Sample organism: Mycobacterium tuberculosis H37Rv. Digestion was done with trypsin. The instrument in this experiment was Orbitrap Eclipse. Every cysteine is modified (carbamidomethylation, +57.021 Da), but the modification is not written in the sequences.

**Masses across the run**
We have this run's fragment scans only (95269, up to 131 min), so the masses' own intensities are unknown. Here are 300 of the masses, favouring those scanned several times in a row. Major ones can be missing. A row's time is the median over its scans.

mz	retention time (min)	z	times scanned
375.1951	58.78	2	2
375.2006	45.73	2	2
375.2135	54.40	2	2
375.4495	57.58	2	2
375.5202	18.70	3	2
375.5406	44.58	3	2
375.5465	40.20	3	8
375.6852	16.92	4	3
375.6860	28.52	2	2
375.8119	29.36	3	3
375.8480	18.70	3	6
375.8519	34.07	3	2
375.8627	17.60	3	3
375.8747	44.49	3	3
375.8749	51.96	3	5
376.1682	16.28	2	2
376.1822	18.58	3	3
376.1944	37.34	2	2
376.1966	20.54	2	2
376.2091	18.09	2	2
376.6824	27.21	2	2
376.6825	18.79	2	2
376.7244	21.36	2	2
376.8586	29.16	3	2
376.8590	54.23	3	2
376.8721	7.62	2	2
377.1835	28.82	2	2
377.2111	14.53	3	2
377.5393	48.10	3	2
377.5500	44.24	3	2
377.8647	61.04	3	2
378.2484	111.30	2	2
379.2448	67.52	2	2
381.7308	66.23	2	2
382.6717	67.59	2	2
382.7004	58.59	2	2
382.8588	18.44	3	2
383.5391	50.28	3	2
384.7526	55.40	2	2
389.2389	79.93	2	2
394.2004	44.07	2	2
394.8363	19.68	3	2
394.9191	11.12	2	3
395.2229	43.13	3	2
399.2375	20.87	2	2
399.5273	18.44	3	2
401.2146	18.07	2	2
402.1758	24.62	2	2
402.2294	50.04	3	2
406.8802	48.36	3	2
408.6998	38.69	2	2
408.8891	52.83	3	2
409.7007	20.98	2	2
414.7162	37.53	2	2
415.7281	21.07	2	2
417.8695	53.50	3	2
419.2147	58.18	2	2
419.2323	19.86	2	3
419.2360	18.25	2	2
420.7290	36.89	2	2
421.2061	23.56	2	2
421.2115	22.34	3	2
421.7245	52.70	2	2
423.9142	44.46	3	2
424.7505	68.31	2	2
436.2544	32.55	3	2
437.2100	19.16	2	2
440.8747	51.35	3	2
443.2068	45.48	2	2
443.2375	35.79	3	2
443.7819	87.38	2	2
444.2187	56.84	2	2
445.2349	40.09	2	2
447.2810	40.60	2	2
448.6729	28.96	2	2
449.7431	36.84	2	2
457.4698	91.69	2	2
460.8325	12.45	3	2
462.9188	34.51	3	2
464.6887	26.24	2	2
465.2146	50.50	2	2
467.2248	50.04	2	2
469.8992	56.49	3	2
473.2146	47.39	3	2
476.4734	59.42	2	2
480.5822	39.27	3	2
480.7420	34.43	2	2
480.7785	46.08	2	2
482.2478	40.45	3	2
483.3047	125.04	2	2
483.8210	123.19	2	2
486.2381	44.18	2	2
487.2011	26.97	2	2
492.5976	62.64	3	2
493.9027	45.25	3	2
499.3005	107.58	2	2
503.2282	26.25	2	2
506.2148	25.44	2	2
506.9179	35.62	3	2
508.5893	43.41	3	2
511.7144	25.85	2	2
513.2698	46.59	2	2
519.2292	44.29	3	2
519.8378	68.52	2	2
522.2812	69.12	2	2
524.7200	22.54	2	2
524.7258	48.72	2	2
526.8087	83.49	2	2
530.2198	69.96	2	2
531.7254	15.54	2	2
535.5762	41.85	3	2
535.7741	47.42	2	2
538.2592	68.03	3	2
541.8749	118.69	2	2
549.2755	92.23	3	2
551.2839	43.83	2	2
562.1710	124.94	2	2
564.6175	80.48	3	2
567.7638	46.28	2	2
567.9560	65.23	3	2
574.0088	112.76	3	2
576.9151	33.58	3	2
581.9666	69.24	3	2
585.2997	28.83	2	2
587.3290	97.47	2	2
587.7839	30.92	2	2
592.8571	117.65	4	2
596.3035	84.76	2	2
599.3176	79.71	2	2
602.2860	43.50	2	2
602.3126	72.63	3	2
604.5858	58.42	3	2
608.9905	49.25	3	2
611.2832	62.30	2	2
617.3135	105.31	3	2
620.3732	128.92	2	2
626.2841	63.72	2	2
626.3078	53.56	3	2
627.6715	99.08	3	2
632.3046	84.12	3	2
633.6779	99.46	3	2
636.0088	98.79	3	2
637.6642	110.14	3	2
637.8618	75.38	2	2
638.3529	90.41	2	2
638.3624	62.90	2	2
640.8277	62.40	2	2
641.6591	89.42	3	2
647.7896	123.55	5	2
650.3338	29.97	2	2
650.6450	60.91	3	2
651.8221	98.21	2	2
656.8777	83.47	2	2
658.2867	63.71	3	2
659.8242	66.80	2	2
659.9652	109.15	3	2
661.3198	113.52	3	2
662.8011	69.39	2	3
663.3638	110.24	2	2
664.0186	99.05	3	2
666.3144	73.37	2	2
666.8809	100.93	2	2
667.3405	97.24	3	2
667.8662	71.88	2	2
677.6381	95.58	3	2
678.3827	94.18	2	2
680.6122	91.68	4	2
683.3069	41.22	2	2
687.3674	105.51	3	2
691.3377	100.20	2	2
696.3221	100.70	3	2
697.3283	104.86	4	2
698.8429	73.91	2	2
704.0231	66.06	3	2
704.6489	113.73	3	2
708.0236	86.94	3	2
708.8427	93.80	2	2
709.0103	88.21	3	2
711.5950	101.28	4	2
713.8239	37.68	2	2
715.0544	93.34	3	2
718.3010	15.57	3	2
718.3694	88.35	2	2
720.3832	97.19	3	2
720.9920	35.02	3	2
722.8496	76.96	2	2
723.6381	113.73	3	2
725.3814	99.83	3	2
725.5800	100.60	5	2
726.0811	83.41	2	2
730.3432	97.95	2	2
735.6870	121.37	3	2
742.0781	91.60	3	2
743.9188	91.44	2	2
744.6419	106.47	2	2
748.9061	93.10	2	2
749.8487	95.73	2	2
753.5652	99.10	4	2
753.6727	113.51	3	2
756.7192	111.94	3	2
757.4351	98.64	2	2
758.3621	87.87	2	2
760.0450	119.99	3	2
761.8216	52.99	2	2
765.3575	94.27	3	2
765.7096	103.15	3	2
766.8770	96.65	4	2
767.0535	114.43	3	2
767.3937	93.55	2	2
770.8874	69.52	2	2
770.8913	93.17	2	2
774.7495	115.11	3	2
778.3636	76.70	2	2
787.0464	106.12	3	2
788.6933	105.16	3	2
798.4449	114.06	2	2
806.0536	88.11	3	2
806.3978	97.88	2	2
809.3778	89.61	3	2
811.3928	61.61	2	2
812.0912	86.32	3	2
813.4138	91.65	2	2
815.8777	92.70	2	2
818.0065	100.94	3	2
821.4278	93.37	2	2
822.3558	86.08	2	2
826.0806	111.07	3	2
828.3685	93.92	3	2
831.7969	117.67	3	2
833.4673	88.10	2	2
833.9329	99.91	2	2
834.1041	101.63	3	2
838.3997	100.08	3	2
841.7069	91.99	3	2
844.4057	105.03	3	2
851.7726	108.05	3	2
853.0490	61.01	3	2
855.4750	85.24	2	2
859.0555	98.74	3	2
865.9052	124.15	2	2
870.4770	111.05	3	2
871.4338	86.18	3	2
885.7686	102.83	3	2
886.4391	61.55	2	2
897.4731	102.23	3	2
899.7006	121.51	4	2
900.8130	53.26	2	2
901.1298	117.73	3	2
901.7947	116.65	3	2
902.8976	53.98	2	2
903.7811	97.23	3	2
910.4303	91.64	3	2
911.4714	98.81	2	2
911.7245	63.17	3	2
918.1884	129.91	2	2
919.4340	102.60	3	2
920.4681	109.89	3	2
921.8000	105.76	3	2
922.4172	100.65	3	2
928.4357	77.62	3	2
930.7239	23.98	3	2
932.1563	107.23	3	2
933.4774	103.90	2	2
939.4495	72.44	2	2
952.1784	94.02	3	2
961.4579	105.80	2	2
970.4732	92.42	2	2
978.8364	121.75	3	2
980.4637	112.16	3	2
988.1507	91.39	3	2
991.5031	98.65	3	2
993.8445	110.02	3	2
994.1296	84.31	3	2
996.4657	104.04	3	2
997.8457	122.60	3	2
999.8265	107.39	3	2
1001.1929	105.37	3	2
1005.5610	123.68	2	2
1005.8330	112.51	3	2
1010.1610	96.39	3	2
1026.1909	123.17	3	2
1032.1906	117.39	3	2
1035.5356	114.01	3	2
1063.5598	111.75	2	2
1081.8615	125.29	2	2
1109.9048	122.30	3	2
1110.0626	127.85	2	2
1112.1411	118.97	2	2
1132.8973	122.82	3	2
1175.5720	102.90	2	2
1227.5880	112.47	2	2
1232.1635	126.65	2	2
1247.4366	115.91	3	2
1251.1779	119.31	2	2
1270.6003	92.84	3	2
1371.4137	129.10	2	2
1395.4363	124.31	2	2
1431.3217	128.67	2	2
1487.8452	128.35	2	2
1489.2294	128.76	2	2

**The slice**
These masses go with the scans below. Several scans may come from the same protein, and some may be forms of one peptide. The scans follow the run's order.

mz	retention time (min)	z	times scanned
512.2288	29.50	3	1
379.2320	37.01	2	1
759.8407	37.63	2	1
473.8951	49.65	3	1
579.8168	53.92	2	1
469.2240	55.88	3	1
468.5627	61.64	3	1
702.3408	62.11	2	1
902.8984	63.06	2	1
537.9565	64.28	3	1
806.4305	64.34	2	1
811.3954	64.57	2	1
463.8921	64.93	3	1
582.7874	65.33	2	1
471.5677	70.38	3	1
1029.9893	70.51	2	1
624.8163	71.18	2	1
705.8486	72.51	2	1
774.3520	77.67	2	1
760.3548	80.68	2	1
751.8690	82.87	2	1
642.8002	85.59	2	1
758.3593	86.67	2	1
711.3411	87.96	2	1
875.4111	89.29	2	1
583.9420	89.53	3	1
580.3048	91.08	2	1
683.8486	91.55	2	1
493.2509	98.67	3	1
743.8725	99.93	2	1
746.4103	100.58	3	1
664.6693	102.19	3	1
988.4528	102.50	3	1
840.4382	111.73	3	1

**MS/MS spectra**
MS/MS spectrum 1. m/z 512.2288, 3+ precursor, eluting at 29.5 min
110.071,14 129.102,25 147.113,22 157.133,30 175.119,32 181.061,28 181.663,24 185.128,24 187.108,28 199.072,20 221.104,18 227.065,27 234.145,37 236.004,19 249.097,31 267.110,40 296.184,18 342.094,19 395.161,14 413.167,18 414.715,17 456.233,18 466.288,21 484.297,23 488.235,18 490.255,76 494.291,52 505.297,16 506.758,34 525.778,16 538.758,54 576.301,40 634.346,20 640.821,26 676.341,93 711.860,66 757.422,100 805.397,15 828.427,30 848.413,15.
Call: EDDVTM(ox)GHEATVSK
Confidence: 99%
Source protein: Iron-sulfur cluster assembly SufBD family protein Rv1461 (Rv1461, P9WFP7)
Peak identities:
y1+	147.113
y2+	234.145
y5+	505.297
y6+	634.346
y8+	828.427
y8++	414.715
y9++	488.235
y10++	538.758
y1-H2O+	129.102
y9-CH4SO++	456.233
y10-CH4SO++	506.758
b2-H2O+	227.065
b3-H2O+	342.094
H immonium	110.071

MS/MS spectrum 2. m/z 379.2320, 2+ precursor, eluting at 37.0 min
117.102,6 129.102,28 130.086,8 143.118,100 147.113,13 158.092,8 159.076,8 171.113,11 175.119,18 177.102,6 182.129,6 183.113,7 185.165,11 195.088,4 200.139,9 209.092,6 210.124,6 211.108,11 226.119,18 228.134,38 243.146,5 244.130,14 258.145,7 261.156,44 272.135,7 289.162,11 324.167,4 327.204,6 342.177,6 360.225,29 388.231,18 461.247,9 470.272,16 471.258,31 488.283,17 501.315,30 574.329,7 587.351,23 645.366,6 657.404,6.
Call: GLVQVNK
Confidence: 99%
Source protein: Iron-sulfur cluster assembly SufBD family protein Rv1461 (Rv1461, P9WFP7)
Peak identities:
y1+	147.113
y2+	261.156
y3+	360.225
y4+	488.283
y5+	587.351
b2+	171.113
y1-H2O+	129.102
y1-NH3+	130.086
y2-H2O+	243.146
y2-NH3+	244.130
y4-H2O+	470.272
y4-NH3+	471.258
a2+	143.118
int. VQ-CO	200.139
int. VQ	228.134
int. VQV	327.204
int. QVN	342.177

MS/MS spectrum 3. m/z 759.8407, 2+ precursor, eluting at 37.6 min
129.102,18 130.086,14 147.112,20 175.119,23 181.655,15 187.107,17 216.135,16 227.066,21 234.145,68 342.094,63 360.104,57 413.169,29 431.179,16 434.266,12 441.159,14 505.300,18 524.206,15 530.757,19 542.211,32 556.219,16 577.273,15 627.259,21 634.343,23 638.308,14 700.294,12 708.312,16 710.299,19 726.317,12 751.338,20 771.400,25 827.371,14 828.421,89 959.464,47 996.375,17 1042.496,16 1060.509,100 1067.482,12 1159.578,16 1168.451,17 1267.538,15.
Compared with scan 1, this peptide measures about 16.00 Da lighter. The peaks in common include scan 1's y1+, y2+, y5+, y6+ and y8+. Moved by the same mass, divided by the ion's charge: scan 1's y10++ to 530.757.
Call: EDDVTMGHEATVSK
Confidence: 99%
Source protein: Iron-sulfur cluster assembly SufBD family protein Rv1461 (Rv1461, P9WFP7)
Peak identities:
y1+	147.112
y2+	234.145
y5+	505.300
y6+	634.343
y7+	771.400
y8+	828.421
y9+	959.464
y10+	1060.509
y10++	530.757
y11+	1159.578
b3+	360.104
y1-H2O+	129.102
y1-NH3+	130.086
y2-H2O+	216.135
y10-H2O+	1042.496
b2-H2O+	227.066
b3-H2O+	342.094
b4-H2O+	441.159
b5-H2O+	542.211
b9-H2O+	996.375
b11-H2O+	1168.451
b12-H2O+	1267.538
int. VS	187.107
int. DDVT	431.179

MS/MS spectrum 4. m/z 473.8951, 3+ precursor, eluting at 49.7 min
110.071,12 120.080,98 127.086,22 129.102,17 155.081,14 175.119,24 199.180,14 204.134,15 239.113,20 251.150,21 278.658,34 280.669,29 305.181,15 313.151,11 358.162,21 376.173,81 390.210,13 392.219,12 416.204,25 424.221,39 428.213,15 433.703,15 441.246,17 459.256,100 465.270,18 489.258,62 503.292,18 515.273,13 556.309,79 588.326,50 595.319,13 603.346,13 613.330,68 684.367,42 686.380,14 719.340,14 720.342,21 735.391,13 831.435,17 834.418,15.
Call: KNEPDWM(ox)LQSR
Confidence: 90%
Source protein: Iron-sulfur cluster assembly SufBD family protein Rv1461 (Rv1461, P9WFP7)
Peak identities:
y1+	175.119
y3+	390.210
y4+	503.292
Probably co-isolated: THHLVFAGPPGTGK/3 at m/z 473.59, with y2+ 204.134, b2+ 239.113, y3+ 305.181, b3+ 376.173, y5+ 459.256, b4+ 489.258, y6+ 556.309, b5+ 588.326, y7+ 613.330, y8+ 684.367, b6+ 735.391, y9+ 831.435

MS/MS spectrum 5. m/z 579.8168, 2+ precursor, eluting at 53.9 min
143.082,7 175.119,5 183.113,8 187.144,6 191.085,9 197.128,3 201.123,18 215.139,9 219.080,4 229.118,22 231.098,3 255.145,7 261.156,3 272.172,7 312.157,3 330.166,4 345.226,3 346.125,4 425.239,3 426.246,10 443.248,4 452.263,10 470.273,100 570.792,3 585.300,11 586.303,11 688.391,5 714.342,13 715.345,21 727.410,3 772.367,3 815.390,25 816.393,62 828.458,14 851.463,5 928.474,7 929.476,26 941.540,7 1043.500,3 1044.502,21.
Call: LGHYATVELR
Confidence: 90%
Source protein: Iron-sulfur cluster assembly SufBD family protein Rv1461 (Rv1461, P9WFP7)
Peak identities:
y1+	175.119
y6+	688.391
y7+	851.463
Probably co-isolated: LDITEDPTPR/2 at m/z 578.80, with b2+ 229.118, y2+ 272.172, b4+ 443.248, y4+ 470.273, y5+ 585.300, y6+ 714.342, y7+ 815.390, y8+ 928.474, y9+ 1043.500

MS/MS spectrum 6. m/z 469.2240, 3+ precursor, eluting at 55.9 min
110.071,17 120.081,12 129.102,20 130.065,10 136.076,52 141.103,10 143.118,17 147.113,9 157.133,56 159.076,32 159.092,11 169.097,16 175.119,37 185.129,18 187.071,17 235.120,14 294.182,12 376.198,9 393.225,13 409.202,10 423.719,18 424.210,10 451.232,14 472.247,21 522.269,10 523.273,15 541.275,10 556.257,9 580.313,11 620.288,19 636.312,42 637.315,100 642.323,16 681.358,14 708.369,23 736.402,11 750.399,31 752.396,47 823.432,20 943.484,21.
Call: YPAVWM(ox)TGEHAK
Confidence: 90%
Source protein: Iron-sulfur cluster assembly SufBD family protein Rv1461 (Rv1461, P9WFP7)
Peak identities:
y1+	147.113
y5+	541.275
y6+	642.323
y1-H2O+	129.102
H immonium	110.071
Y immonium	136.076
W immonium	159.092
Probably co-isolated: LAATELYR/2 at m/z 468.76, with y1+ 175.119, b2+ 185.129, y4+ 580.313, y5+ 681.358, y6+ 752.396, y7+ 823.432

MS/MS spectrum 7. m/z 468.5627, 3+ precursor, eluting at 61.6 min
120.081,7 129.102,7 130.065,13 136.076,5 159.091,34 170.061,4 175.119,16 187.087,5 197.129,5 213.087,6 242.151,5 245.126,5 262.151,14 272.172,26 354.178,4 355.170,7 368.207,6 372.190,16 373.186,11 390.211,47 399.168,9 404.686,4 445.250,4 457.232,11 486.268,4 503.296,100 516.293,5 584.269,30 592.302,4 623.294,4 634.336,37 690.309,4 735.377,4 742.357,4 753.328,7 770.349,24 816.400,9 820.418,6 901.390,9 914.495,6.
Relative to scan 4, the neutral mass is about 16.00 Da lighter. Recurring here: scan 4's y1+, y3+ and y4+.
Call: KNEPDWMLQSR
Confidence: 99%
Source protein: Iron-sulfur cluster assembly SufBD family protein Rv1461 (Rv1461, P9WFP7)
Peak identities:
y1+	175.119
y2+	262.151
y3+	390.211
y4+	503.296
y5+	634.336
y6+	820.418
b3+	372.190
b5+	584.269
b6+	770.349
b7+	901.390
y2-NH3+	245.126
y3-NH3+	373.186
y4-NH3+	486.268
b3-H2O+	354.178
b6-NH3+	753.328
a6+	742.357
int. PD	213.087
int. LQ	242.151
int. PDW	399.168
W immonium	159.091

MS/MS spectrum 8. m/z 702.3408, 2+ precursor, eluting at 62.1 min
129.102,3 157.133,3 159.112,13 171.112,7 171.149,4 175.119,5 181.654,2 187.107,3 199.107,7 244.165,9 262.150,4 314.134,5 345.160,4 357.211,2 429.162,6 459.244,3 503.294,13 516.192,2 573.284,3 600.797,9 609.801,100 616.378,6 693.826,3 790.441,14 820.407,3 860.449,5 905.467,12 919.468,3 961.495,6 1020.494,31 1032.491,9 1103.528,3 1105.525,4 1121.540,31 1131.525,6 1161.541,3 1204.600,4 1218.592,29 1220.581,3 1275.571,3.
Same neutral mass as scan 7, in a different charge state and at about the same time. Shared peaks include that scan's y1+, y2+, y4+ and y6+.
Call: KNEPDWMLQSR
Confidence: 90%
Source protein: Iron-sulfur cluster assembly SufBD family protein Rv1461 (Rv1461, P9WFP7)
Peak identities:
y1+	175.119
y2+	262.150
y4+	503.294
y6+	820.407
y8+	1032.491
y9+	1161.541
y10+	1275.571
precursor-NH3++	693.826
Probably co-isolated: SVPTDDSSLGALSR/2 at m/z 702.85, with b2+ 187.107, y6+ 616.378, y8+ 790.441, y9+ 905.467, y10+ 1020.494, y11+ 1121.540, y12+ 1218.592

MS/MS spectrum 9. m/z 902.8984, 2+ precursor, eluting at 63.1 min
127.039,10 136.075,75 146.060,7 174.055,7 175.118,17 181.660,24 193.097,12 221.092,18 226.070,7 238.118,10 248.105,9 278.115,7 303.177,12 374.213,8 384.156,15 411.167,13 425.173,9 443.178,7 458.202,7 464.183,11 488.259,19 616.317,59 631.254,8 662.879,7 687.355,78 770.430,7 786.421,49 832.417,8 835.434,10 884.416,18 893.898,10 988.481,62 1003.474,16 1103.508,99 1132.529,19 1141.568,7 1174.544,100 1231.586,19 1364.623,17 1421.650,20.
Call: YGYGW(kyn)ADSDVAGANAQR
Confidence: 90%
Source protein: Iron-sulfur cluster assembly SufBD family protein Rv1461 (Rv1461, P9WFP7)
Peak identities:
y1+	175.118
y2+	303.177
y3+	374.213
y4+	488.259
y6+	616.317
y7+	687.355
y8+	786.421
y10+	988.481
y11+	1103.508
y12+	1174.544
y13+	1364.623
y14+	1421.650
b2+	221.092
b3+	384.156
b5+	631.254
y9-NH3+	884.416
a2+	193.097
precursor-H2O++	893.898
int. GW(kyn)	248.105
int. GYG	278.115
int. YGW(kyn)	411.167
Y immonium	136.075

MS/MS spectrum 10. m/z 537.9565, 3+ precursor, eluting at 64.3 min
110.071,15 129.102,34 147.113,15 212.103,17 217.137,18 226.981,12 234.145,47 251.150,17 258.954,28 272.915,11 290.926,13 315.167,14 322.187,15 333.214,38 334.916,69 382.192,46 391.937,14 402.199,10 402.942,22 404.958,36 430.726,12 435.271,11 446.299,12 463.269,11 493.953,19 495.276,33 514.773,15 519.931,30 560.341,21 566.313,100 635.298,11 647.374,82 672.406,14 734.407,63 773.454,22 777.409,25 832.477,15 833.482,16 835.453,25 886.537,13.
Call: MLHLAPNTSSNIVSK
Confidence: 99%
Source protein: Iron-sulfur cluster assembly SufBD family protein Rv1461 (Rv1461, P9WFP7)
Peak identities:
y1+	147.113
y2+	234.145
y3+	333.214
y4+	446.299
y5+	560.341
y6+	647.374
y7+	734.407
y8+	835.453
b3+	382.192
b4+	495.276
b5+	566.313
b7+	777.409
y1-H2O+	129.102
y10-H2O++	514.773
b8-H2O++	430.726
a2+	217.137
int. PN	212.103
int. LH	251.150
int. SNI	315.167
int. HLA	322.187
int. SSNI	402.199
int. LHLA	435.271
H immonium	110.071

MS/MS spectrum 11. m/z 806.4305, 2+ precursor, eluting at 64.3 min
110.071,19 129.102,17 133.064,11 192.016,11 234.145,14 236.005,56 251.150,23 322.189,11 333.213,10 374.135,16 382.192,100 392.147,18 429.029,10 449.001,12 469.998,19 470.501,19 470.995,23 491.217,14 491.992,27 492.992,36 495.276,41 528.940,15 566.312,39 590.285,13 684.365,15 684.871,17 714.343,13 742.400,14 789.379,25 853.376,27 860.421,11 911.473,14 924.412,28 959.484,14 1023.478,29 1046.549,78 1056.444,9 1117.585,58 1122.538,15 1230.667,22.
Same neutral mass as scan 10, at another charge and at about the same time. Recurring here: scan 10's b3+, b4+, b5+, y2+ and y3+.
Call: MLHLAPNTSSNIVSK
Confidence: 90%
Source protein: Iron-sulfur cluster assembly SufBD family protein Rv1461 (Rv1461, P9WFP7)
Peak identities:
y2+	234.145
y3+	333.213
y10+	1046.549
y11+	1117.585
y12+	1230.667
y13++	684.365
b3+	382.192
b4+	495.276
b5+	566.312
y1-H2O+	129.102
int. LH	251.150
int. HLA	322.189
H immonium	110.071
y13++ isotope	684.871

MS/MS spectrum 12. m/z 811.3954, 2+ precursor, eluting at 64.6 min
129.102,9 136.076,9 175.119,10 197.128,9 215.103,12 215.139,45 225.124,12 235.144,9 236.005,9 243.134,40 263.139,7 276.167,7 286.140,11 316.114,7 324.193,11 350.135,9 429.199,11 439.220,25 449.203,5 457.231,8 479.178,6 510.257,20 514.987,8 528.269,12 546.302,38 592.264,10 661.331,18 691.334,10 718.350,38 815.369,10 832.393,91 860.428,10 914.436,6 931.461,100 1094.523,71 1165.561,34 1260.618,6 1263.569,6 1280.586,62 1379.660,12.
Call: ELVDAYVNGDGNVTR
Confidence: 99%
Source protein: Iron-sulfur cluster assembly SufBD family protein Rv1461 (Rv1461, P9WFP7)
Peak identities:
y1+	175.119
y2+	276.167
y5+	546.302
y6+	661.331
y7+	718.350
y8+	832.393
y9+	931.461
y10+	1094.523
y11+	1165.561
y12+	1280.586
y13+	1379.660
b2+	243.134
b4+	457.231
b5+	528.269
b6+	691.334
y8-NH3+	815.369
y9-NH3+	914.436
y12-NH3+	1263.569
b2-H2O+	225.124
b3-H2O+	324.193
b4-H2O+	439.220
b5-H2O+	510.257
a2+	215.139
int. VD	215.103
int. YV-CO	235.144
int. YV	263.139
int. VDA	286.140
int. DAY	350.135
int. VDAY	449.203
Y immonium	136.076

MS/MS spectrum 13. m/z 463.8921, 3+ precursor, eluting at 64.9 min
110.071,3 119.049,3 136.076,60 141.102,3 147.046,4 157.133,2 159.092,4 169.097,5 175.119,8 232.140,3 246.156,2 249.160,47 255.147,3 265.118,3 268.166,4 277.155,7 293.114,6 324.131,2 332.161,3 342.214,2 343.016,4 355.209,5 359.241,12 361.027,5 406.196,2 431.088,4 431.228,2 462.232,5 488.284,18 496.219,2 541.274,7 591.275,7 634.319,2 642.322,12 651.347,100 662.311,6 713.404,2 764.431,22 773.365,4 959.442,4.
Call: YPAVWMTGEHAK
Confidence: 99%
Source protein: Iron-sulfur cluster assembly SufBD family protein Rv1461 (Rv1461, P9WFP7)
Peak identities:
y3+	355.209
y5+	541.274
y6+	642.322
y7+	773.365
y8+	959.442
b3+	332.161
b4+	431.228
int. PAV	268.166
int. GEH	324.131
H immonium	110.071
Y immonium	136.076
W immonium	159.092

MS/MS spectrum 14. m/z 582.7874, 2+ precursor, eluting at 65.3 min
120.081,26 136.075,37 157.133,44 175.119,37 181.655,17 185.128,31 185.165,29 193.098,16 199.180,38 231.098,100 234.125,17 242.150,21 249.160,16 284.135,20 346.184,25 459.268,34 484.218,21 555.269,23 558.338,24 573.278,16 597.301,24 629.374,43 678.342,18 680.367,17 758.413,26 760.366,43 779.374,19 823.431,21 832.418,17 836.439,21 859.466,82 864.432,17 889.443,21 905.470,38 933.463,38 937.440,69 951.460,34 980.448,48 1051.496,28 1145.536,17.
Call: LAGYYLAEGHA
Confidence: 99%
Source protein: Iron-sulfur cluster assembly SufBD family protein Rv1461 (Rv1461, P9WFP7)
Peak identities:
y3+	284.135
y5+	484.218
y6+	597.301
y7+	760.366
y9+	980.448
y10+	1051.496
b2+	185.128
b3+	242.150
a2+	157.133
Y immonium	136.075

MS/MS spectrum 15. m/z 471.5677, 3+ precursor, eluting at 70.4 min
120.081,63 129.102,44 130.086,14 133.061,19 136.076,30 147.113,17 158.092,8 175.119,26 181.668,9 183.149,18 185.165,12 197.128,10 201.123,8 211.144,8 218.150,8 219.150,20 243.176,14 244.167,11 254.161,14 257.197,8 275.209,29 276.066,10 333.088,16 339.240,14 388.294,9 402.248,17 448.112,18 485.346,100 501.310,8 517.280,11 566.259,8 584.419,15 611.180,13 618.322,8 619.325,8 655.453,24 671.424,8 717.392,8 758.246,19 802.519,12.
Call: DCGDYFAVPIKK
Confidence: 99%
Source protein: Iron-sulfur cluster assembly SufBD family protein Rv1461 (Rv1461, P9WFP7)
Peak identities:
y1+	147.113
y2+	275.209
y3+	388.294
y4+	485.346
y4++	243.176
y5+	584.419
y6+	655.453
y7+	802.519
b2+	276.066
b3+	333.088
b4+	448.112
b5+	611.180
b6+	758.246
y1-H2O+	129.102
y1-NH3+	130.086
y2-H2O+	257.197
int. PI-CO	183.149
int. VP	197.128
int. PI	211.144
int. PIK	339.240
F immonium	120.081
Y immonium	136.076

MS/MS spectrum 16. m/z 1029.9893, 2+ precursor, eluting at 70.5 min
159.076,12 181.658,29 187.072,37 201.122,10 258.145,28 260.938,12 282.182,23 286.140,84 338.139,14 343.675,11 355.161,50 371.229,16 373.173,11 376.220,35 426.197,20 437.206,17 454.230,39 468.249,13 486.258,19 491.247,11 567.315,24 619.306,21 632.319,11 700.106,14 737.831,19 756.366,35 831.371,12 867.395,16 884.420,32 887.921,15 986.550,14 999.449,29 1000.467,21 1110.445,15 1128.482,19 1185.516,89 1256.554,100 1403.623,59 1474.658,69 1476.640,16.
Call: GEVLSVAFAGEDQHQDTGAK
Confidence: 95%
Source protein: Iron-sulfur cluster assembly SufBD family protein Rv1461 (Rv1461, P9WFP7)
Peak identities:
y4+	376.220
y5+	491.247
y6+	619.306
y7+	756.366
y8+	884.420
y9+	999.449
y11+	1185.516
y12+	1256.554
y13+	1403.623
y14+	1474.658
y14++	737.831
b2+	187.072
b3+	286.140
b5+	486.258
y2-NH3+	201.122
y8-NH3+	867.395
b5-H2O+	468.249
b6-H2O+	567.315
a2+	159.076
a3+	258.145
int. LSVA	371.229

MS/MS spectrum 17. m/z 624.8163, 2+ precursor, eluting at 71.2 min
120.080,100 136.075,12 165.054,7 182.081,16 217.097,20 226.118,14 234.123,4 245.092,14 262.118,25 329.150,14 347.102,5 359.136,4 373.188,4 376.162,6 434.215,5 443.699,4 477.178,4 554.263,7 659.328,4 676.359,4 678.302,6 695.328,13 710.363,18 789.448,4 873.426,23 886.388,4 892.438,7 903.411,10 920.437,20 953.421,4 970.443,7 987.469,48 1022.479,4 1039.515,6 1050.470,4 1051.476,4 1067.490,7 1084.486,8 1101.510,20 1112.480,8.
Call: CDALLVDTVSR
Confidence: 90%
Source protein: Iron-sulfur cluster assembly SufBD family protein Rv1461 (Rv1461, P9WFP7)
Peak identities:
y6+	676.359
y7+	789.448
b3+	347.102
b9+	987.469
y6-NH3+	659.328

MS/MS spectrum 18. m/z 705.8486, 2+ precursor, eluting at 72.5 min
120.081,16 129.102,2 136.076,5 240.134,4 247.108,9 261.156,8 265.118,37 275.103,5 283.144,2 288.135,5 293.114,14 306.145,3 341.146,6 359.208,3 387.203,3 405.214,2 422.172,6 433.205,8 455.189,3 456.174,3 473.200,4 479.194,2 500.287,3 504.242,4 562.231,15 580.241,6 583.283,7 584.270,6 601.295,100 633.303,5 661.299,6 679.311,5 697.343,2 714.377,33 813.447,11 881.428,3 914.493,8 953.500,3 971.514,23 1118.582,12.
Call: EYFGTVIPAGDNK
Confidence: 99%
Source protein: Iron-sulfur cluster assembly SufBD family protein Rv1461 (Rv1461, P9WFP7)
Peak identities:
y2+	261.156
y4+	433.205
y5+	504.242
y6+	601.295
y7+	714.377
y8+	813.447
y9+	914.493
y10+	971.514
y11+	1118.582
b2+	293.114
y1-H2O+	129.102
y6-H2O+	583.283
y6-NH3+	584.270
y10-H2O+	953.500
b2-H2O+	275.103
b3-H2O+	422.172
b4-H2O+	479.194
b5-H2O+	580.241
b6-H2O+	679.311
a2+	265.118
int. FGT-H2O	288.135
int. FGT	306.145
int. PAGD	341.146
int. FGTV	405.214
int. PAGDN	455.189
F immonium	120.081
Y immonium	136.076

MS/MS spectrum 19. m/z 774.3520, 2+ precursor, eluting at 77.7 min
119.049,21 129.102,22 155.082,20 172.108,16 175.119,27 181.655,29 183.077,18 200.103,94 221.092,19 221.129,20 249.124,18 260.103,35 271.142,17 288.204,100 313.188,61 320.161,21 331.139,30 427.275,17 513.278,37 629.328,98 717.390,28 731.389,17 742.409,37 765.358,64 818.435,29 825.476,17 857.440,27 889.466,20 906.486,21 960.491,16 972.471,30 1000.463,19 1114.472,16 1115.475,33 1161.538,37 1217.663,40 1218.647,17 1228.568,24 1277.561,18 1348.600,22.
Call: QAASW(diox)DDLPEDIR
Confidence: 85%
Source protein: Iron-sulfur cluster assembly SufBD family protein Rv1461 (Rv1461, P9WFP7)
Peak identities:
y1+	175.119
y2+	288.204
y5+	629.328
y6+	742.409
y7+	857.440
y8+	972.471
y10+	1277.561
y11+	1348.600
b2+	200.103
b3+	271.142
b2-NH3+	183.077
a2+	172.108
precursor-H2O++	765.358

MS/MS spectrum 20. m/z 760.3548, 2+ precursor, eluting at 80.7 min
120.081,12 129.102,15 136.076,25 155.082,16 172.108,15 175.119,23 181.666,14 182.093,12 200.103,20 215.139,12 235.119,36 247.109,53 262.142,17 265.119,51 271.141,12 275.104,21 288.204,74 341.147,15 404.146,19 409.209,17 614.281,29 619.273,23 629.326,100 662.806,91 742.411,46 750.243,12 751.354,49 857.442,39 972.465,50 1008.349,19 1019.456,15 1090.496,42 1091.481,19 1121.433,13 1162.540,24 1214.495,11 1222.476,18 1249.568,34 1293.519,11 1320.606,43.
Against scan 19, the neutral mass is about 27.99 Da lighter. The peaks in common include that scan's b2+, b3+, y1+, y2+, y5+, y6+, y7+ and y8+. Moved by the same mass: scan 19's y10+ to 1249.568, y11+ to 1320.606.
Call: QAASW(kyn)DDLPEDIR
Confidence: 90%
Source protein: Iron-sulfur cluster assembly SufBD family protein Rv1461 (Rv1461, P9WFP7)
Peak identities:
y1+	175.119
y2+	288.204
y5+	629.326
y6+	742.411
y7+	857.442
y8+	972.465
y9+	1162.540
y10+	1249.568
y11+	1320.606
b2+	200.103
b3+	271.141
b2-H2O+	182.093
b4-NH3+	341.147
b11-H2O+	1214.495
a2+	172.108
precursor-H2O++	751.354

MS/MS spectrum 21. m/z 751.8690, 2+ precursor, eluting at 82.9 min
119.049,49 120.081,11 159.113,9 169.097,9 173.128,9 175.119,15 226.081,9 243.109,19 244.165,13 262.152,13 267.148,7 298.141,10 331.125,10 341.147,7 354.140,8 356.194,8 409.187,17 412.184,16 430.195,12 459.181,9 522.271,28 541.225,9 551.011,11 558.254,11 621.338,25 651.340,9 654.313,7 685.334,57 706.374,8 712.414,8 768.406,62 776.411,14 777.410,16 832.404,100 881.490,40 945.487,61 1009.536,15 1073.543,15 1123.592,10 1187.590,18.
Call: VSENQLFYLM(ox)SR
Confidence: 99%
Source protein: Iron-sulfur cluster assembly SufBD family protein Rv1461 (Rv1461, P9WFP7)
Peak identities:
y1+	175.119
y2+	262.152
y3+	409.187
y4+	522.271
y5+	685.334
y6+	832.404
y7+	945.487
y8+	1073.543
y9+	1187.590
b4+	430.195
b5+	558.254
y5-CH4SO+	621.338
y6-CH4SO+	768.406
y7-CH4SO+	881.490
y9-CH4SO+	1123.592
b2-H2O+	169.097
b3-H2O+	298.141
b4-H2O+	412.184
b5-NH3+	541.225
b6-NH3+	654.313
a2+	159.113
int. NQ	243.109
int. SEN	331.125
int. NQL	356.194
int. SENQ	459.181
F immonium	120.081

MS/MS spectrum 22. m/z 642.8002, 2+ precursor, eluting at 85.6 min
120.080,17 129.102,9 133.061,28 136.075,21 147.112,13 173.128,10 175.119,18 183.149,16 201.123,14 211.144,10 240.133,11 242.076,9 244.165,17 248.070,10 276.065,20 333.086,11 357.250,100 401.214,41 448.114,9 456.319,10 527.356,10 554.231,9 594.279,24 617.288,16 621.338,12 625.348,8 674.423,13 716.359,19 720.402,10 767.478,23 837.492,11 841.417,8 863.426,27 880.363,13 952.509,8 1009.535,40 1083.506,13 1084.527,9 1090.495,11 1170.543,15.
Against scan 15, the neutral mass is about 128.10 Da lighter. The peaks in common include scan 15's b2+, b3+, b4+ and y1+. Moved by the same mass: that scan's y4+ to 357.250 (y3+ here), y5+ to 456.319 (y4+ here), y6+ to 527.356 (y5+ here), y7+ to 674.423 (y6+ here).
Call: DCGDYFAVPIK
Confidence: 99%
Source protein: Iron-sulfur cluster assembly SufBD family protein Rv1461 (Rv1461, P9WFP7)
Peak identities:
y1+	147.112
y3+	357.250
y4+	456.319
y5+	527.356
y6+	674.423
y7+	837.492
y8+	952.509
y9+	1009.535
b2+	276.065
b3+	333.086
b4+	448.114
y1-H2O+	129.102
a2+	248.070
int. PI-CO	183.149
int. PI	211.144
F immonium	120.080
Y immonium	136.075

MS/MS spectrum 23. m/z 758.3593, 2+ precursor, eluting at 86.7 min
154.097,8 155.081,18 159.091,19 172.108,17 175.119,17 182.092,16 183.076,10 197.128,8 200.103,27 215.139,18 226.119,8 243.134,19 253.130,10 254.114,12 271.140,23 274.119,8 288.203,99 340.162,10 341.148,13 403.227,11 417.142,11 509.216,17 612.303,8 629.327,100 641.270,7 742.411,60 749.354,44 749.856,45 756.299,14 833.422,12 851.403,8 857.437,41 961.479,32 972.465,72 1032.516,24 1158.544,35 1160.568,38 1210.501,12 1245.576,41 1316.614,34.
Compared with scan 20, this peptide measures about 3.99 Da lighter. The peaks in common include that scan's b2+, b3+, y1+, y2+, y5+, y6+, y7+ and y8+. Moved by the same mass: that scan's y9+ to 1158.544, y10+ to 1245.576, y11+ to 1316.614.
Call: QAASWDDLPEDIR
Confidence: 99%
Source protein: Iron-sulfur cluster assembly SufBD family protein Rv1461 (Rv1461, P9WFP7)
Peak identities:
y1+	175.119
y2+	288.203
y3+	403.227
y5+	629.327
y6+	742.411
y7+	857.437
y8+	972.465
y9+	1158.544
y10+	1245.576
y11+	1316.614
b2+	200.103
b3+	271.140
y5-NH3+	612.303
b2-H2O+	182.092
b2-NH3+	183.076
b3-H2O+	253.130
b3-NH3+	254.114
b4-H2O+	340.162
b4-NH3+	341.148
b6-H2O+	641.270
b7-H2O+	756.299
b11-H2O+	1210.501
a2+	172.108
precursor-H2O++	749.354
int. SW	274.119
int. WDD	417.142
W immonium	159.091
precursor-H2O++ isotope	749.856
Probably co-isolated: ELIGAAGASLTEMPR/2 at m/z 758.40, with b2+ 243.134, y7+ 833.422, y9+ 961.479, y10+ 1032.516, y12+ 1160.568

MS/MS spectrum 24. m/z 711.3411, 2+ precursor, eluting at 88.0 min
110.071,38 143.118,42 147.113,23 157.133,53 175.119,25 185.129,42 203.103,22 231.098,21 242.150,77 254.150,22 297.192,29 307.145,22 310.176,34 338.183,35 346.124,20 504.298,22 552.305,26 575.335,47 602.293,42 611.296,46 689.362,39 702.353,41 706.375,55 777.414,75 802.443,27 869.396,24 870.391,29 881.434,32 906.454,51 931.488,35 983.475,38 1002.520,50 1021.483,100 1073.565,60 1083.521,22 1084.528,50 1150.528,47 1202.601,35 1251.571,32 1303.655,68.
Call: GLTEDEAMAMVVR
Confidence: 99%
Source protein: Iron-sulfur cluster assembly SufBD family protein Rv1461 (Rv1461, P9WFP7)
Peak identities:
y1+	175.119
y4+	504.298
y5+	575.335
y6+	706.375
y7+	777.414
y8+	906.454
y9+	1021.483
y10+	1150.528
y11+	1251.571
b3-H2O+	254.150
a2+	143.118
int. TED	346.124
Probably co-isolated: LAGMTGTAQTEAAELHEIYK/3 at m/z 712.02, with y1+ 147.113, b2+ 185.129, b3+ 242.150, y2+ 310.176, y4+ 552.305, y5+ 689.362, y6+ 802.443, y7+ 931.488, y9+ 1073.565, y10+ 1202.601, y11+ 1303.655

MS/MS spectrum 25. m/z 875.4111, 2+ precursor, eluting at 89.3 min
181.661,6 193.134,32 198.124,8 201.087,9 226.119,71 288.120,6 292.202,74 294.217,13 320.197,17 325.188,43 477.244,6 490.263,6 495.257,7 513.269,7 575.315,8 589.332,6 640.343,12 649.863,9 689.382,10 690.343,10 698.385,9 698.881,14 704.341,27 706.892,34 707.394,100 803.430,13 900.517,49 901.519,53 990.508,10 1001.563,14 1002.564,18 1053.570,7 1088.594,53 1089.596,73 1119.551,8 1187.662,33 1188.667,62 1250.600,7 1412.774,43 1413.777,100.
Call: AEAGATMEWIDGNIGSK
Confidence: 90%
Source protein: Iron-sulfur cluster assembly SufBD family protein Rv1461 (Rv1461, P9WFP7)
Peak identities:
y6+	575.315
y7+	690.343
y8+	803.430
y9++	495.257
b2+	201.087

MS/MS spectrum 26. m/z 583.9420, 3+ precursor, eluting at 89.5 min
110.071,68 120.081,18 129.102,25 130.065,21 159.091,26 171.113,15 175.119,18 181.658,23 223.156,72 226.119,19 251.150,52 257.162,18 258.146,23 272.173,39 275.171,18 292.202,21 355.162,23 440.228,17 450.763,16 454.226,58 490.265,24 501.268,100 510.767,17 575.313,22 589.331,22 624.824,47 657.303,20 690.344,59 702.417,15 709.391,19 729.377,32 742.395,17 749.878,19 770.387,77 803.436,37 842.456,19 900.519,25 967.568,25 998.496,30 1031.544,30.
The same neutral mass as scan 25, in a different charge state and at about the same time. The peaks in common include scan 25's y6+, y7+ and y8+.
Call: AEAGATMEWIDGNIGSK
Confidence: 60%
Source protein: Iron-sulfur cluster assembly SufBD family protein Rv1461 (Rv1461, P9WFP7), if the peptide is right
Peak identities:
y6+	575.313
y7+	690.344
y8+	803.436
y1-H2O+	129.102
y5-NH3+	501.268
W immonium	159.091

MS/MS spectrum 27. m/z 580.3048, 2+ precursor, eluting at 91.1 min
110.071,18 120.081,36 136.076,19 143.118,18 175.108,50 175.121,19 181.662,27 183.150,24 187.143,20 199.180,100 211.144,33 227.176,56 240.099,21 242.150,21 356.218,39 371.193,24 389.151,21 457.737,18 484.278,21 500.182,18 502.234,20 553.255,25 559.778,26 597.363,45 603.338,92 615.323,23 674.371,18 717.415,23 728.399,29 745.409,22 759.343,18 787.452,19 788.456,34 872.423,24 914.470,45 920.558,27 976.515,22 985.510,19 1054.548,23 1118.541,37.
Call: LIELQMEGAVG
Confidence: 99%
Source protein: Iron-sulfur cluster assembly SufBD family protein Rv1461 (Rv1461, P9WFP7)
Peak identities:
y2+	175.108
b2+	227.176
b3+	356.218
b5+	597.363
b6+	728.399
b8+	914.470
b9+	985.510
a2+	199.180
int. ELQ	371.193
int. QME	389.151
int. IELQ	484.278
int. ELQM	502.234

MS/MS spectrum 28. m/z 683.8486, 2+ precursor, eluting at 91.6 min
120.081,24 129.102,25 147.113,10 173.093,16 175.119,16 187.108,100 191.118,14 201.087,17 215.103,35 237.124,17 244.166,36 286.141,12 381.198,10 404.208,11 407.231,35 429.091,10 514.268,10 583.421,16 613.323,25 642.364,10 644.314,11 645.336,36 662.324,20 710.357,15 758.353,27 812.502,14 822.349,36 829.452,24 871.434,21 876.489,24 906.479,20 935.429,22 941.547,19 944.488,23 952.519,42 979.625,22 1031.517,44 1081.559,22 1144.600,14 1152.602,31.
Call: DVAEGDFLIYPK
Confidence: 99%
Source protein: Iron-sulfur cluster assembly SufBD family protein Rv1461 (Rv1461, P9WFP7)
Peak identities:
y1+	147.113
y2+	244.166
y3+	407.231
y8+	952.519
y9+	1081.559
y10+	1152.602
b2+	215.103
b3+	286.141
y1-H2O+	129.102
a2+	187.108
F immonium	120.081

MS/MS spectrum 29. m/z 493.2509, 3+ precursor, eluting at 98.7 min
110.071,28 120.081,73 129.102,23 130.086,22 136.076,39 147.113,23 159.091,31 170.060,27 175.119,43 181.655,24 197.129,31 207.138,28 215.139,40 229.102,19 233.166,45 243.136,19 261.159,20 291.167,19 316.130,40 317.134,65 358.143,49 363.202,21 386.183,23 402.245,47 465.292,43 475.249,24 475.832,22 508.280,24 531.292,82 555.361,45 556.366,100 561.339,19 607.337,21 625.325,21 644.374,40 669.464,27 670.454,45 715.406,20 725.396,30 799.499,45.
Call: ELPMEYALELNR
Confidence: 99%
Source protein: Iron-sulfur cluster assembly SufBD family protein Rv1461 (Rv1461, P9WFP7)
Peak identities:
y1+	175.119
y3+	402.245
y4+	531.292
y5+	644.374
y6+	715.406
b2+	243.136
a2+	215.139
int. PME	358.143
Y immonium	136.076

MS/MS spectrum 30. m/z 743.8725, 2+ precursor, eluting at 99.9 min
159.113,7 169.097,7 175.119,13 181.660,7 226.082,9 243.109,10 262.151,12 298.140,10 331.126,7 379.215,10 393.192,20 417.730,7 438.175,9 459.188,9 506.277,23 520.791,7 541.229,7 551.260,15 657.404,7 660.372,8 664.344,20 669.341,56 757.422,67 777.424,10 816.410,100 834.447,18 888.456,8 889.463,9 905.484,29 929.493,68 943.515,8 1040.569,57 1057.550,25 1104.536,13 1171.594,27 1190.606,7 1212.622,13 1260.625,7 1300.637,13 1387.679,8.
Compared with scan 21, this peptide measures about 15.99 Da lighter. Shared peaks include scan 21's y1+ and y2+. Moved by the same mass: scan 21's y3+ to 393.192, y4+ to 506.277, y5+ to 669.341, y6+ to 816.410, y7+ to 929.493.
Call: VSENQLFYLMSR
Confidence: 99%
Source protein: Iron-sulfur cluster assembly SufBD family protein Rv1461 (Rv1461, P9WFP7)
Peak identities:
y1+	175.119
y2+	262.151
y3+	393.192
y4+	506.277
y5+	669.341
y6+	816.410
y7+	929.493
y8+	1057.550
y9+	1171.594
y10+	1300.637
y11+	1387.679
b2-H2O+	169.097
b3-H2O+	298.140
b5-NH3+	541.229
a2+	159.113
int. NQ	243.109
int. SEN	331.126
Probably co-isolated: NHDAILLGAIGDPSVPSGVLER/3 at m/z 744.07, with b4+ 438.175, b5+ 551.260, y6+ 660.372, b6+ 664.344, y7+ 757.422, b7+ 777.424, b8+ 834.447, b9+ 905.484, y10+ 1040.569, y12+ 1212.622

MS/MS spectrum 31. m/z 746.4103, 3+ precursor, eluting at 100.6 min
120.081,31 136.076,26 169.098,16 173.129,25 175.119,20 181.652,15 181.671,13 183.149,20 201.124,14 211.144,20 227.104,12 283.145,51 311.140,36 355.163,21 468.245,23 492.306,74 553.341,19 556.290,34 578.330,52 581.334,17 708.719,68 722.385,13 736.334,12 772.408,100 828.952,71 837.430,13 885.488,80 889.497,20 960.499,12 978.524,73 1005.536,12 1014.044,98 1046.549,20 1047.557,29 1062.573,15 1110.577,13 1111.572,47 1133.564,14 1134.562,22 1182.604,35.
Call: LPAGELITTADGDLRPIESIR
Confidence: 90%
Source protein: Iron-sulfur cluster assembly SufBD family protein Rv1461 (Rv1461, P9WFP7)
Peak identities:
y1+	175.119
y8++	492.306
y10++	578.330
y14++	772.408
y15++	828.952
y16++	885.488
y18++	978.524
y19++	1014.044
y20++	1062.573
y20+++	708.719
b2+	211.144
b5+	468.245
b6+	581.334
y19-NH3++	1005.536
a2+	183.149
int. PA	169.098
int. SI-CO	173.129
int. SI	201.124
int. PAGE	355.163

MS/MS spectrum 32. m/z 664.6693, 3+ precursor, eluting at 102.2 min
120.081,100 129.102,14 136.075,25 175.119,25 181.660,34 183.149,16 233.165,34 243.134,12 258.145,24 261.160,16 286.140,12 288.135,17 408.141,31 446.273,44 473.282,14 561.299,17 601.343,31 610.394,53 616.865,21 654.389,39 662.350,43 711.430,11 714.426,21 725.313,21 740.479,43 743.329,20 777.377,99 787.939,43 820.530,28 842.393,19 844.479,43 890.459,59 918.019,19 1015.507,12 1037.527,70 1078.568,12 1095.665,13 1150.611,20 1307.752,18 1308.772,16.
Call: EDLEAQGVIFLDTDTGLR
Confidence: 98%
Source protein: Iron-sulfur cluster assembly SufBD family protein Rv1461 (Rv1461, P9WFP7)
Peak identities:
y1+	175.119
y4+	446.273
y5+	561.299
y6+	662.350
y7+	777.377
y8+	890.459
y9+	1037.527
y10+	1150.611
b7+	743.329
b8+	842.393
b7-H2O+	725.313
int. IF-CO	233.165
int. LE	243.134
int. IF	261.160
F immonium	120.081

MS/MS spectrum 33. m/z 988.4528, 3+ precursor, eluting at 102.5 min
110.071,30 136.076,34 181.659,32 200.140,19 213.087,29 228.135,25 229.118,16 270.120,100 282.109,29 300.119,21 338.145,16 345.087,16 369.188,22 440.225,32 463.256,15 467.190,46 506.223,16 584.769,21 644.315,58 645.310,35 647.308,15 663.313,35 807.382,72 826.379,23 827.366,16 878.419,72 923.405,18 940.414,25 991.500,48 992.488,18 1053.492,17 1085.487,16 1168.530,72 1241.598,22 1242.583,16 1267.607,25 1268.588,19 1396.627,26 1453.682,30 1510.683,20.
Call: EAHEPVYNLDVENPDSYLAYGFAVHN
Confidence: 99%
Source protein: Iron-sulfur cluster assembly SufBD family protein Rv1461 (Rv1461, P9WFP7)
Peak identities:
y2+	270.120
y3+	369.188
y4+	440.225
y6+	644.315
y7+	807.382
y8+	878.419
y9+	991.500
y11+	1241.598
y13+	1453.682
b3+	338.145
b4+	467.190
b6+	663.313
b7+	826.379
b8+	940.414
b9+	1053.492
b10+	1168.530
b10++	584.769
b11+	1267.607
b12+	1396.627
b13+	1510.683
b6-H2O+	645.310
int. NL-CO	200.140
int. PD	213.087
int. NL	228.135
int. LD	229.118
int. PDS-H2O	282.109
int. PDS	300.119
int. YNLD	506.223
int. PDSYLA	647.308
H immonium	110.071
Y immonium	136.076

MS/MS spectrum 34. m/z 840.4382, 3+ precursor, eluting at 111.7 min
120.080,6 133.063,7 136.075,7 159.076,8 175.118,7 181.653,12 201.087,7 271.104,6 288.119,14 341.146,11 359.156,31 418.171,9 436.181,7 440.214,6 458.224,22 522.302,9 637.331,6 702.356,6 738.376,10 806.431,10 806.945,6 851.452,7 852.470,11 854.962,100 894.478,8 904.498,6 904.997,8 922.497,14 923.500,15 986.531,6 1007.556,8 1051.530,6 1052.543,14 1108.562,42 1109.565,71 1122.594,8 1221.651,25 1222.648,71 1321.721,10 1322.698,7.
Call: SGGSFIYVPPGVHVDIPLQAYFR
Confidence: 90%
Source protein: Iron-sulfur cluster assembly SufBD family protein Rv1461 (Rv1461, P9WFP7)
Peak identities:
y1+	175.118
y7+	894.478
y8+	1007.556
y9+	1122.594
y10+	1221.651
y14++	806.431
y15++	854.962
y16++	904.498
b5+	436.181
b4-H2O+	271.104
b5-H2O+	418.171
F immonium	120.080
Y immonium	136.075
y16++ isotope	904.997

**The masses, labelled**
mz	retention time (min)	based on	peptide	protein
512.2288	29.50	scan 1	EDDVTM(ox)GHEATVSK	Rv1461
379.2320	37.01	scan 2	GLVQVNK	Rv1461
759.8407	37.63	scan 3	EDDVTMGHEATVSK	Rv1461
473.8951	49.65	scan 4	KNEPDWM(ox)LQSR	Rv1461
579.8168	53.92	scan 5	LGHYATVELR	Rv1461
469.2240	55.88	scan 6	YPAVWM(ox)TGEHAK	Rv1461
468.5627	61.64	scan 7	KNEPDWMLQSR	Rv1461
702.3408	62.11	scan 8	KNEPDWMLQSR	Rv1461
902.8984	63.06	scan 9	YGYGW(kyn)ADSDVAGANAQR	Rv1461
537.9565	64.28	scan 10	MLHLAPNTSSNIVSK	Rv1461
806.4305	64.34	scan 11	MLHLAPNTSSNIVSK	Rv1461
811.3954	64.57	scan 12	ELVDAYVNGDGNVTR	Rv1461
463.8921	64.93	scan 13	YPAVWMTGEHAK	Rv1461
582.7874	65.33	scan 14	LAGYYLAEGHA	Rv1461
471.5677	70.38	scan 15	DCGDYFAVPIKK	Rv1461
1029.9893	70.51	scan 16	GEVLSVAFAGEDQHQDTGAK	Rv1461
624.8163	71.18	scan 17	CDALLVDTVSR	Rv1461
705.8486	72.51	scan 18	EYFGTVIPAGDNK	Rv1461
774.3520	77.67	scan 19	QAASW(diox)DDLPEDIR	Rv1461
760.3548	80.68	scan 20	QAASW(kyn)DDLPEDIR	Rv1461
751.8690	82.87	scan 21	VSENQLFYLM(ox)SR	Rv1461
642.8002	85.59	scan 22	DCGDYFAVPIK	Rv1461
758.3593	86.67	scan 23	QAASWDDLPEDIR	Rv1461
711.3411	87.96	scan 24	GLTEDEAMAMVVR	Rv1461
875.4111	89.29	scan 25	AEAGATMEWIDGNIGSK	Rv1461
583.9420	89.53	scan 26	AEAGATMEWIDGNIGSK (uncertain)	Rv1461, if the peptide is right
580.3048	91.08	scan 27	LIELQMEGAVG	Rv1461
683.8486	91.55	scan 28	DVAEGDFLIYPK	Rv1461
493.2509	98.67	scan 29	ELPMEYALELNR	Rv1461
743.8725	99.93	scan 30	VSENQLFYLMSR	Rv1461
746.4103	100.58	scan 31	LPAGELITTADGDLRPIESIR	Rv1461
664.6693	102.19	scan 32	EDLEAQGVIFLDTDTGLR	Rv1461
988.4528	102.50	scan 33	EAHEPVYNLDVENPDSYLAYGFAVHN	Rv1461
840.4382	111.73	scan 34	SGGSFIYVPPGVHVDIPLQAYFR	Rv1461

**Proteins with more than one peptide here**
- Scans 1, 2, 3, 4, 5, 6, 7, 8, 9, 10, 11, 12, 13, 14, 15, 16, 17, 18, 19, 20, 21, 22, 23, 24, 25, 27, 28, 29, 30, 31, 32, 33 and 34: 25 peptides of Iron-sulfur cluster assembly SufBD family protein Rv1461 (Rv1461, P9WFP7). These scans cover residues 32-48, 62-72, 109-121, 156-173, 181-193, 203-225, 254-274, 360-371, 388-398, 485-499, 526-535, 570-581, 586-611, 659-675, 680-726, 739-745, 756-766, 777-815 and 824-846 of its 846 residues. Scan 26 may belong here too.